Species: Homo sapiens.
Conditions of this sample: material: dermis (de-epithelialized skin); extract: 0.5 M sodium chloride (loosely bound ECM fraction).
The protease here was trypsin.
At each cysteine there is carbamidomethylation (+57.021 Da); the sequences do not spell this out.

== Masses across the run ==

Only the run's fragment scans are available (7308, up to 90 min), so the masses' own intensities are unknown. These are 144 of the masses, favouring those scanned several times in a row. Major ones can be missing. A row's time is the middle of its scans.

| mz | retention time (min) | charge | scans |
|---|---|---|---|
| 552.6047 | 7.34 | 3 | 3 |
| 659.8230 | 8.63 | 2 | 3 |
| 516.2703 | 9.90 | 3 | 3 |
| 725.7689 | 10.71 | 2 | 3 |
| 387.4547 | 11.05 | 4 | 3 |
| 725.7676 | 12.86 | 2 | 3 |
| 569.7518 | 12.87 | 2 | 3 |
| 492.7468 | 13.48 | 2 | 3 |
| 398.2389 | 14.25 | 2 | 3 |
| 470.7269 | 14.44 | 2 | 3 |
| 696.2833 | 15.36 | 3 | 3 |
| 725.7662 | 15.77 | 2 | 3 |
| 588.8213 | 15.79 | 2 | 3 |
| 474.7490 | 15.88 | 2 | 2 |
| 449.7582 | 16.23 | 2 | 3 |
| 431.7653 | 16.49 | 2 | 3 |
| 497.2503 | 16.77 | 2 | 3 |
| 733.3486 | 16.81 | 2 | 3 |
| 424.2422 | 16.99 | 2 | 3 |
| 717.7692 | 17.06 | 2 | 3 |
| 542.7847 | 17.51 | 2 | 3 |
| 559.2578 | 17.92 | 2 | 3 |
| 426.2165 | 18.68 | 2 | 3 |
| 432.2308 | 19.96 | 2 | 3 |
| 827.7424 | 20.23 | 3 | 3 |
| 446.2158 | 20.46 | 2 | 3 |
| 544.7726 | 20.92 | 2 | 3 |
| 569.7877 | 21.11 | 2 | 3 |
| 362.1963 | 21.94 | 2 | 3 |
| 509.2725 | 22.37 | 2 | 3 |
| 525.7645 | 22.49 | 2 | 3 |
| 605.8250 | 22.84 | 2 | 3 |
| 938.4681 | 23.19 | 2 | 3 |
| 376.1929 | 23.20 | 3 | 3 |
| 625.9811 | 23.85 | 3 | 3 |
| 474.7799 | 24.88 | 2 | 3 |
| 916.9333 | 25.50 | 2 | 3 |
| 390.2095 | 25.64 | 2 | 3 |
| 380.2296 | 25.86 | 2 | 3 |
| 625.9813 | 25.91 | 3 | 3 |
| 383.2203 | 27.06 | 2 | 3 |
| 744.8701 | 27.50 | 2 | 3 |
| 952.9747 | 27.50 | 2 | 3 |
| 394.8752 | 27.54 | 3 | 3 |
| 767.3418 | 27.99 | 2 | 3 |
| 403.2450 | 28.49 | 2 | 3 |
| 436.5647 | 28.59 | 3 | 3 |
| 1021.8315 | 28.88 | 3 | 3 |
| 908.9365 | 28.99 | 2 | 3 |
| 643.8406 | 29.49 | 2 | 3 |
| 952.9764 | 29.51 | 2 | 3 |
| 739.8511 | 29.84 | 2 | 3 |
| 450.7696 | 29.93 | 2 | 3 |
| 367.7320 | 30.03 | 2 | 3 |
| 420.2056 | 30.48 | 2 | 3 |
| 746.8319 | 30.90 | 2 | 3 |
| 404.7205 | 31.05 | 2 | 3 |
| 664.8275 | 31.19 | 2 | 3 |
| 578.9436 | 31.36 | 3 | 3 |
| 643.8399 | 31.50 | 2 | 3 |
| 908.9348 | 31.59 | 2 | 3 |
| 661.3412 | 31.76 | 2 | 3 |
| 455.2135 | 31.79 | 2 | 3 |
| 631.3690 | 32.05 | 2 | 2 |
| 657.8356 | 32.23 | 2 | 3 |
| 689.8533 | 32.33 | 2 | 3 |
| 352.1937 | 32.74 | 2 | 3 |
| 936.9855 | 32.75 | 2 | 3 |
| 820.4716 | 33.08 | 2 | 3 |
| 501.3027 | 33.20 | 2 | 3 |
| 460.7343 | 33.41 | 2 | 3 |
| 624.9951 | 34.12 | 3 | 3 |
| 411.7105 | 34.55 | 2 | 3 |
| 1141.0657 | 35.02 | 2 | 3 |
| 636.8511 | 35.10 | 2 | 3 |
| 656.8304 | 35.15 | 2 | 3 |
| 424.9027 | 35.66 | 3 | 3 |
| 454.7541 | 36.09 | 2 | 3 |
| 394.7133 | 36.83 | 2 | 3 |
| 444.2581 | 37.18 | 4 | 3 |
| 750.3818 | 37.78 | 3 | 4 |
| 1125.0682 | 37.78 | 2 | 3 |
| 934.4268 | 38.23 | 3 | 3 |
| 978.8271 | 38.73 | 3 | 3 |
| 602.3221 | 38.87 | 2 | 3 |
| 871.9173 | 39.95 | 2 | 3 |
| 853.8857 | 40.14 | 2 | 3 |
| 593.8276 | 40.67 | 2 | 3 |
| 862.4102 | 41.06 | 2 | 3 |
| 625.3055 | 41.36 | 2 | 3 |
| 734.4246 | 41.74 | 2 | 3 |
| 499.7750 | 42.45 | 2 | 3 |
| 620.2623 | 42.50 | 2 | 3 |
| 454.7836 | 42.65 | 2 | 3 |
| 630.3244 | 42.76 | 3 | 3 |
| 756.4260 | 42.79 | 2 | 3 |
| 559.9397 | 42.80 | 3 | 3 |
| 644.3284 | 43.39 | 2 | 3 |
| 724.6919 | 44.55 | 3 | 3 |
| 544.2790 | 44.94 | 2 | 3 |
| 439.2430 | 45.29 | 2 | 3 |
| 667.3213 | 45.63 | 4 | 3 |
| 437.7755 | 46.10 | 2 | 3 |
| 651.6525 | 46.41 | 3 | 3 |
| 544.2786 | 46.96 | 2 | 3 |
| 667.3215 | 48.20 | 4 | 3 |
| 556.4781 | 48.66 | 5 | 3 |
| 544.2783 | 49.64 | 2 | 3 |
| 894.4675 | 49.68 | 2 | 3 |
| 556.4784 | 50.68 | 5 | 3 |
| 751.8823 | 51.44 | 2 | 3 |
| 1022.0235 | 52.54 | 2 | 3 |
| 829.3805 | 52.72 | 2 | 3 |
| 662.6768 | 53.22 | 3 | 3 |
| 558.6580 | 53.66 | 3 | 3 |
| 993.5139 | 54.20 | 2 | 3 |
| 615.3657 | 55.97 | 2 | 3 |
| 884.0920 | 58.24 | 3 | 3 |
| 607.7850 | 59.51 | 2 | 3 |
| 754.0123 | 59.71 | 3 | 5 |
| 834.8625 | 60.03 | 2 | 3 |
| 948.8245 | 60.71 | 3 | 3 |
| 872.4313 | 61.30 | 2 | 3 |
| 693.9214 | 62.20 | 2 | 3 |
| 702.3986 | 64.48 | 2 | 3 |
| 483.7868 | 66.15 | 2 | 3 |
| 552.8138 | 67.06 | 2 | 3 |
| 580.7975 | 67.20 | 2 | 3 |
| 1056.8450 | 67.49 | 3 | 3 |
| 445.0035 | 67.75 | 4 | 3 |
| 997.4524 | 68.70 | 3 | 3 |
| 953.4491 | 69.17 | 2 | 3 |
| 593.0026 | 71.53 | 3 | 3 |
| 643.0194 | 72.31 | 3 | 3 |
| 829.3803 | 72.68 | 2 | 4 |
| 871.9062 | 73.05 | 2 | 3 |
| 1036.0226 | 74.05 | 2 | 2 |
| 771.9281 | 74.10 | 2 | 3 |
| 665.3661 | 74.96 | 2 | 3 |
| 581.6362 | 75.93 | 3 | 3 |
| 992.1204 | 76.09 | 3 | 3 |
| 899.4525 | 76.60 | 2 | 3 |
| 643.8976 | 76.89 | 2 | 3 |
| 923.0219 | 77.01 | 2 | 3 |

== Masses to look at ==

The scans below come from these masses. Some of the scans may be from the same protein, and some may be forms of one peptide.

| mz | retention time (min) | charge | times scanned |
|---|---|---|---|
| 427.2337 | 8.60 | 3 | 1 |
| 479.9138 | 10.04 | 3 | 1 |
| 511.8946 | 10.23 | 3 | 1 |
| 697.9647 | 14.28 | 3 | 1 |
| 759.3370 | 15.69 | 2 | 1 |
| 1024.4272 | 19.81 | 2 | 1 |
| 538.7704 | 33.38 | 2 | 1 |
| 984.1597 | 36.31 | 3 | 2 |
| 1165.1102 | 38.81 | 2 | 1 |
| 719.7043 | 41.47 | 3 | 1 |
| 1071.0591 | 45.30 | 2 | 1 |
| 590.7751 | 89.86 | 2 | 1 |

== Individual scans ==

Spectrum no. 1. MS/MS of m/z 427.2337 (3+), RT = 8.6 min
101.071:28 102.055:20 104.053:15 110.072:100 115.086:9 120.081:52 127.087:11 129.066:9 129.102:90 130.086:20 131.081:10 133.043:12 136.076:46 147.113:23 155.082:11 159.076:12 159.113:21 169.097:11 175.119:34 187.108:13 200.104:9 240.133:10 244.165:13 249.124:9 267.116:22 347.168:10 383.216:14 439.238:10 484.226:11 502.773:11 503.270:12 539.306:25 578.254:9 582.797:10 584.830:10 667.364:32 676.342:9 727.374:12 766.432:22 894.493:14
Peak labels:
m/z 175.119: y1
m/z 383.216: y3
m/z 539.306: y5
m/z 667.364: y6
m/z 766.432: y7
m/z 894.493: y8
m/z 187.108: b2
m/z 439.238: y8-NH3²⁺
m/z 503.270: y9-NH3²⁺
m/z 169.097: b2-H2O
m/z 240.133: b3-H2O
m/z 159.113: a2
m/z 101.071: imm. Q
m/z 110.072: imm. H
Interpretation: VSAQQVQGVHAR, 0.99
From: Secreted phosphoprotein 24 (SPP2, Q13103)

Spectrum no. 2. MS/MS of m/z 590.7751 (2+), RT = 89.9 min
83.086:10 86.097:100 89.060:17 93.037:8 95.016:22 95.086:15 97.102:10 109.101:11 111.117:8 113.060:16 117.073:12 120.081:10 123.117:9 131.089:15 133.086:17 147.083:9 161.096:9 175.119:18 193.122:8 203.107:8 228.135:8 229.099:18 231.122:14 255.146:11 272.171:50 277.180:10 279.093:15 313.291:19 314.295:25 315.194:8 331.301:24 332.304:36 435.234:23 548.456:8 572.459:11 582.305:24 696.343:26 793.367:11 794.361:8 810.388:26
Peak labels:
m/z 175.119: y1
m/z 272.171: y2
m/z 435.234: y3
m/z 582.305: y4
m/z 810.388: y6
m/z 255.146: y2-NH3
m/z 793.367: y6-NH3
m/z 120.081: imm. F
Interpretation: GSPEMPFYPR, 0.99
From: PR domain zinc finger protein 1 (PRDM1, O75626)

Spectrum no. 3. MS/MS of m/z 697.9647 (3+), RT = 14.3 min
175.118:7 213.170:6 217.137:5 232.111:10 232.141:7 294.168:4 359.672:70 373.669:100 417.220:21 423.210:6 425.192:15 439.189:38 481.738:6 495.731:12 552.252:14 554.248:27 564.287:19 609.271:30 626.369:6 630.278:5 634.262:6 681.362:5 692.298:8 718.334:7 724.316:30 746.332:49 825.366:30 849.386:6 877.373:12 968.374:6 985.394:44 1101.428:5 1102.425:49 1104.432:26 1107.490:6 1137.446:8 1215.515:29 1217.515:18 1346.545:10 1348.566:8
Peak labels:
m/z 175.118: y1
m/z 232.141: y2
m/z 417.220: y4
m/z 564.287: y5
m/z 724.316: y6
m/z 825.366: y7
m/z 985.394: y8
m/z 294.168: b2
m/z 423.210: b3
m/z 552.252: b4
m/z 609.271: b5
m/z 746.332: b6
m/z 373.669: b6²⁺
m/z 877.373: b7
m/z 439.189: b7²⁺
m/z 495.731: b8²⁺
m/z 968.374: y8-NH3
m/z 718.334: a6
Interpretation: RHEEGHMLN(deam)CTCFGQGR at M+2, 0.85
From: Fibronectin (FN1, P02751)

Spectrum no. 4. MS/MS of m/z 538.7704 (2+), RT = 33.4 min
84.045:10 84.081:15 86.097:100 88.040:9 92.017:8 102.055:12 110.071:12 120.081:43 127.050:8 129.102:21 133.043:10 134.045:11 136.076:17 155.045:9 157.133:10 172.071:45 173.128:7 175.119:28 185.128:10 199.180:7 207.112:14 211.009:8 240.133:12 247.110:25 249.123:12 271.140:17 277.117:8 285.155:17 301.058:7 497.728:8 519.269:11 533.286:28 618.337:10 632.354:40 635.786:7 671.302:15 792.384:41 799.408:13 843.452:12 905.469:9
Peak labels:
m/z 175.119: y1
m/z 533.286: y4
m/z 632.354: y5
m/z 792.384: y6
m/z 905.469: y7
m/z 172.071: b2
m/z 285.155: b3
m/z 155.045: b2-NH3
m/z 86.097: imm. L/I
m/z 133.043: imm. C(cam)
Interpretation: GNLCVNLMR, 0.99
From: Complement C1q subcomponent subunit B (C1QB, P02746)

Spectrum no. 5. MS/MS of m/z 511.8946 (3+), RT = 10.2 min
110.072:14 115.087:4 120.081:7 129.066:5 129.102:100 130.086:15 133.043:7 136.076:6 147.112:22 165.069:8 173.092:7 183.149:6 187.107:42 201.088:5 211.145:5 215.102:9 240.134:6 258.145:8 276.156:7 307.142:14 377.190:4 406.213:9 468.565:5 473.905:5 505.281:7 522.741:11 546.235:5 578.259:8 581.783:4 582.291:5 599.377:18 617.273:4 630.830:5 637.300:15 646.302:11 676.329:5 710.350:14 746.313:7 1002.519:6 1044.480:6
Peak labels:
m/z 147.112: y1
m/z 307.142: y2
m/z 406.213: y3
m/z 505.281: y4
m/z 1044.480: y9
m/z 522.741: y9²⁺
m/z 215.102: b2
m/z 129.102: y1-H2O
m/z 130.086: y1-NH3
m/z 377.190: y6-H2O²⁺
m/z 578.259: y10-NH3²⁺
m/z 187.107: a2
m/z 110.072: imm. H
m/z 133.043: imm. C(cam)
Interpretation: DVM(ox)QGTDEHVVCK, 0.99
From: Immunoglobulin heavy constant mu (IGHM, P01871)

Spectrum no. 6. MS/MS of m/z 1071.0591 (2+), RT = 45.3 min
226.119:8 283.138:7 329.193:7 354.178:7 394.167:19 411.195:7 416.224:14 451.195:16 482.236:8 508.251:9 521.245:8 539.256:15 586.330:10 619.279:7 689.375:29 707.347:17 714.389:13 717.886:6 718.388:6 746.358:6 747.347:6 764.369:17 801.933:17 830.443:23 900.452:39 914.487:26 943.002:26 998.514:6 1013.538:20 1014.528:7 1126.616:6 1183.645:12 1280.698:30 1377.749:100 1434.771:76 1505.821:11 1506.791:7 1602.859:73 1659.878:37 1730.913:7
Peak labels:
m/z 329.193: y3
m/z 416.224: y4
m/z 586.330: y6
m/z 714.389: y7
m/z 900.452: y9
m/z 1013.538: y10
m/z 1126.616: y11
m/z 1183.645: y12
m/z 1280.698: y13
m/z 1377.749: y14
m/z 689.375: y14²⁺
m/z 1434.771: y15
m/z 717.886: y15²⁺
m/z 1602.859: y17
m/z 801.933: y17²⁺
m/z 1659.878: y18
m/z 830.443: y18²⁺
m/z 1730.913: y19
m/z 914.487: y20²⁺
m/z 943.002: y21²⁺
m/z 411.195: b5
m/z 482.236: b6
m/z 539.256: b7
m/z 707.347: b9
m/z 764.369: b10
m/z 998.514: y22-NH3²⁺
m/z 394.167: b5-NH3
m/z 521.245: b7-H2O
m/z 619.279: b8-NH3
m/z 746.358: b10-H2O
m/z 747.347: b10-NH3
m/z 226.119: int GPA
m/z 283.138: int QGP
m/z 354.178: int AQGP
m/z 718.388: y15²⁺ 13C
Interpretation: GAQGPAGPAGPPGLIGEQGISGPR, 0.99
From: Collagen alpha-3(VI) chain (COL6A3, P12111)

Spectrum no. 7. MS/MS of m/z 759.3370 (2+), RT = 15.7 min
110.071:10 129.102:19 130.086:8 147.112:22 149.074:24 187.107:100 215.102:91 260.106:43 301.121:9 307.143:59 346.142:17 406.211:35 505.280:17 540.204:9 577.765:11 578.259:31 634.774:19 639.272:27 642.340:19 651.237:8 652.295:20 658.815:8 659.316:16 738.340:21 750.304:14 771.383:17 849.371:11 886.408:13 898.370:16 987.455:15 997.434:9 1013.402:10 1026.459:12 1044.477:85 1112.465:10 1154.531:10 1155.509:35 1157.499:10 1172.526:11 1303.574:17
Against scan 5, the neutral mass is about 16.00 Da lighter. The peaks in common include scan 5's b2, y1, y2, y3, y4 and y9.
Peak labels:
m/z 147.112: y1
m/z 307.143: y2
m/z 406.211: y3
m/z 505.280: y4
m/z 642.340: y5
m/z 771.383: y6
m/z 886.408: y7
m/z 987.455: y8
m/z 1044.477: y9
m/z 1172.526: y10
m/z 1303.574: y11
m/z 652.295: y11²⁺
m/z 215.102: b2
m/z 346.142: b3
m/z 1013.402: b9
m/z 1112.465: b10
m/z 129.102: y1-H2O
m/z 130.086: y1-NH3
m/z 1026.459: y9-H2O
m/z 1154.531: y10-H2O
m/z 1155.509: y10-NH3
m/z 577.765: y10-H2O²⁺
m/z 578.259: y10-NH3²⁺
m/z 187.107: a2
m/z 260.106: int MQ
m/z 110.071: imm. H
Interpretation: DVMQGTDEHVVCK, 0.99
From: Immunoglobulin heavy constant mu (IGHM, P01871)

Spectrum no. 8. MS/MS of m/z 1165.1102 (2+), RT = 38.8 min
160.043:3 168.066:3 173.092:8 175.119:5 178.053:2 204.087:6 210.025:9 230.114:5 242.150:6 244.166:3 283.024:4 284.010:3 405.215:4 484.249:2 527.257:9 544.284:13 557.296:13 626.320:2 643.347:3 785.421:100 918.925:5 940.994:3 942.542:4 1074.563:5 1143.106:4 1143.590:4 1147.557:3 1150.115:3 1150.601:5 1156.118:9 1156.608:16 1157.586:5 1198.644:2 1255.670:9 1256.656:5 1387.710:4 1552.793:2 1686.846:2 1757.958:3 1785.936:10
Peak labels:
m/z 175.119: y1
m/z 544.284: y5
m/z 643.347: y6
m/z 942.542: y9
m/z 1255.670: y12
m/z 785.421: y15²⁺
m/z 940.994: y18²⁺
m/z 1074.563: b10
m/z 1387.710: b13
m/z 1686.846: b16
m/z 1785.936: b17
m/z 527.257: y5-NH3
m/z 626.320: y6-NH3
m/z 1552.793: y15-NH3
m/z 1156.118: precursor-H2O²⁺
m/z 1156.608: precursor-NH3²⁺
Interpretation: VVYSPVDGTRPSESIVVPGNTR, 0.90
From: Collagen alpha-1(XII) chain (COL12A1, Q99715)

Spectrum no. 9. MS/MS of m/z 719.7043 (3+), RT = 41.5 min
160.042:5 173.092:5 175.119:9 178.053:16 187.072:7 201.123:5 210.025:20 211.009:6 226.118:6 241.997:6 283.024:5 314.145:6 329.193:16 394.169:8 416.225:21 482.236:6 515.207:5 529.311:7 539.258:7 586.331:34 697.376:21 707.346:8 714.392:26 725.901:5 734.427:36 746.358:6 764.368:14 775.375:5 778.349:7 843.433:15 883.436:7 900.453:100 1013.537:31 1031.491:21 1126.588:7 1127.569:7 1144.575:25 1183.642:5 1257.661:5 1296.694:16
Relative to scan 6, this peptide measures about 15.99 Da heavier. The peaks in common include that scan's b10, y3, y4, y6, y7, y9, y10 and y12. Shifted by that mass, divided by the ion's charge: that scan's y13 to 1296.694, y14²⁺ to 697.376.
Peak labels:
m/z 175.119: y1
m/z 329.193: y3
m/z 416.225: y4
m/z 529.311: y5
m/z 586.331: y6
m/z 714.392: y7
m/z 843.433: y8
m/z 900.453: y9
m/z 1013.537: y10
m/z 1183.642: y12
m/z 1296.694: y13
m/z 697.376: y14²⁺
m/z 314.145: b4
m/z 482.236: b6
m/z 539.258: b7
m/z 707.346: b9
m/z 764.368: b10
m/z 1031.491: b13
m/z 1144.575: b14
m/z 1257.661: b15
m/z 394.169: b5-NH3
m/z 746.358: b10-H2O
m/z 187.072: int GE
m/z 201.123: int IS
m/z 226.118: int GPA
Interpretation: GAQGPAGPAGPP(ox)GLIGEQGISGPR, 0.75
From: Collagen alpha-3(VI) chain (COL6A3, P12111), if the peptide is right

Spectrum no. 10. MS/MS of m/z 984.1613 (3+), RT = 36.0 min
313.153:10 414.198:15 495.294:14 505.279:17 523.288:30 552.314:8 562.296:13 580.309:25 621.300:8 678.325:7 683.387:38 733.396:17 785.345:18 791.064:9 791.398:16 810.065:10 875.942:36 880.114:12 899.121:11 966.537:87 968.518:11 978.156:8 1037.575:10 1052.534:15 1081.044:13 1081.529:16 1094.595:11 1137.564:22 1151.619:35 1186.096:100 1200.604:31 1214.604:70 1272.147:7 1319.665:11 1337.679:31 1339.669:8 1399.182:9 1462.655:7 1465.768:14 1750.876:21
Peak labels: no ion series assigned
Interpretation: no peptide assigned

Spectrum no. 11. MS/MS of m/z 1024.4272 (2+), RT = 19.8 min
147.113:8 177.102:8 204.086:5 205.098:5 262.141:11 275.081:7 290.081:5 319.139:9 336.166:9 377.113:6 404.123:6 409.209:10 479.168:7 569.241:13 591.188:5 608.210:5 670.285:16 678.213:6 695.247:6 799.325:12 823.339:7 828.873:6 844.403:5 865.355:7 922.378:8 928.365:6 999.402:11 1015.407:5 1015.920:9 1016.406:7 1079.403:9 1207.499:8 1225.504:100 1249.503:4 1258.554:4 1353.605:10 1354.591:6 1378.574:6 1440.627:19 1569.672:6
Peak labels:
m/z 147.113: y1
m/z 262.141: y2
m/z 409.209: y3
m/z 569.241: y4
m/z 670.285: y5
m/z 799.325: y6
m/z 928.365: y7
m/z 999.402: y8
m/z 1225.504: y10
m/z 1353.605: y11
m/z 1440.627: y12
m/z 1569.672: y13
m/z 865.355: y14²⁺
m/z 922.378: y15²⁺
m/z 205.098: b2
m/z 319.139: b3
m/z 479.168: b4
m/z 608.210: b5
m/z 695.247: b6
m/z 823.339: b7
m/z 1249.503: b11
m/z 1378.574: b12
m/z 1207.499: y10-H2O
m/z 591.188: b5-NH3
m/z 678.213: b6-NH3
m/z 177.102: a2
m/z 1015.407: precursor-H2O²⁺
m/z 1015.920: precursor-NH3²⁺
m/z 275.081: int NC
m/z 290.081: int CE
m/z 377.113: int CES
m/z 404.123: int NCE
Interpretation: GFNCESKPEAEETCFDK, 0.99
From: Fibronectin (FN1, P02751)

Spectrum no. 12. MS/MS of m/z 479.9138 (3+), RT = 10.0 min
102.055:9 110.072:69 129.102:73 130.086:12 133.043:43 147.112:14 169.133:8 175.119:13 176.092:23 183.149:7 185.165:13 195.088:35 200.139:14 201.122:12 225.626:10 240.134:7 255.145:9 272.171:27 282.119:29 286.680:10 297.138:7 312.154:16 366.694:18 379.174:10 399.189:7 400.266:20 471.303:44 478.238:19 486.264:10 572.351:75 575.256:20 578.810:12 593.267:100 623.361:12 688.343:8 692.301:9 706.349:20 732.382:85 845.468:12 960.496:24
Peak labels:
m/z 175.119: y1
m/z 845.468: y7
m/z 960.496: y8
m/z 478.238: b4
m/z 593.267: b5
m/z 706.349: b6
m/z 575.256: b5-H2O
m/z 688.343: b6-H2O
m/z 200.139: a2
Interpretation: NLYSDLKNLDSR, 0.30
From: All-trans-retinol 13,14-reductase (RETSAT, Q6NUM9), if the peptide is right

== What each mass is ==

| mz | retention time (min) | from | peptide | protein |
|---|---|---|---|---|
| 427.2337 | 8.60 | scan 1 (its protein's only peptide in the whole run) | VSAQQVQGVHAR | SPP2 (rests on one peptide) |
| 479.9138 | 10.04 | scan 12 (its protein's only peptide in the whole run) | NLYSDLKNLDSR (only a guess) | RETSAT, if the peptide is right (rests on one peptide) |
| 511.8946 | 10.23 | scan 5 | DVM(ox)QGTDEHVVCK | IGHM |
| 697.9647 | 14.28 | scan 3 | RHEEGHMLN(deam)CTCFGQGR at M+2 | FN1 |
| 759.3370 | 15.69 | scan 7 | DVMQGTDEHVVCK | IGHM |
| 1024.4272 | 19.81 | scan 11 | GFNCESKPEAEETCFDK | FN1 |
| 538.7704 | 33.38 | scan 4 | GNLCVNLMR | C1QB |
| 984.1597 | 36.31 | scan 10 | unknown | - |
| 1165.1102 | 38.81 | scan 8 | VVYSPVDGTRPSESIVVPGNTR | COL12A1 |
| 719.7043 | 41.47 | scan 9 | GAQGPAGPAGPP(ox)GLIGEQGISGPR (uncertain) | COL6A3, if the peptide is right |
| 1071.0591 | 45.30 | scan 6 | GAQGPAGPAGPPGLIGEQGISGPR | COL6A3 |
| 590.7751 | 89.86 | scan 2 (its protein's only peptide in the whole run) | GSPEMPFYPR | PRDM1 (rests on one peptide) |

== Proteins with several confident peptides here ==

- Scans 3 and 11: 2 peptides of Fibronectin (FN1, P02751). These scans cover residues 84-100 and 534-550 of its 2477 residues.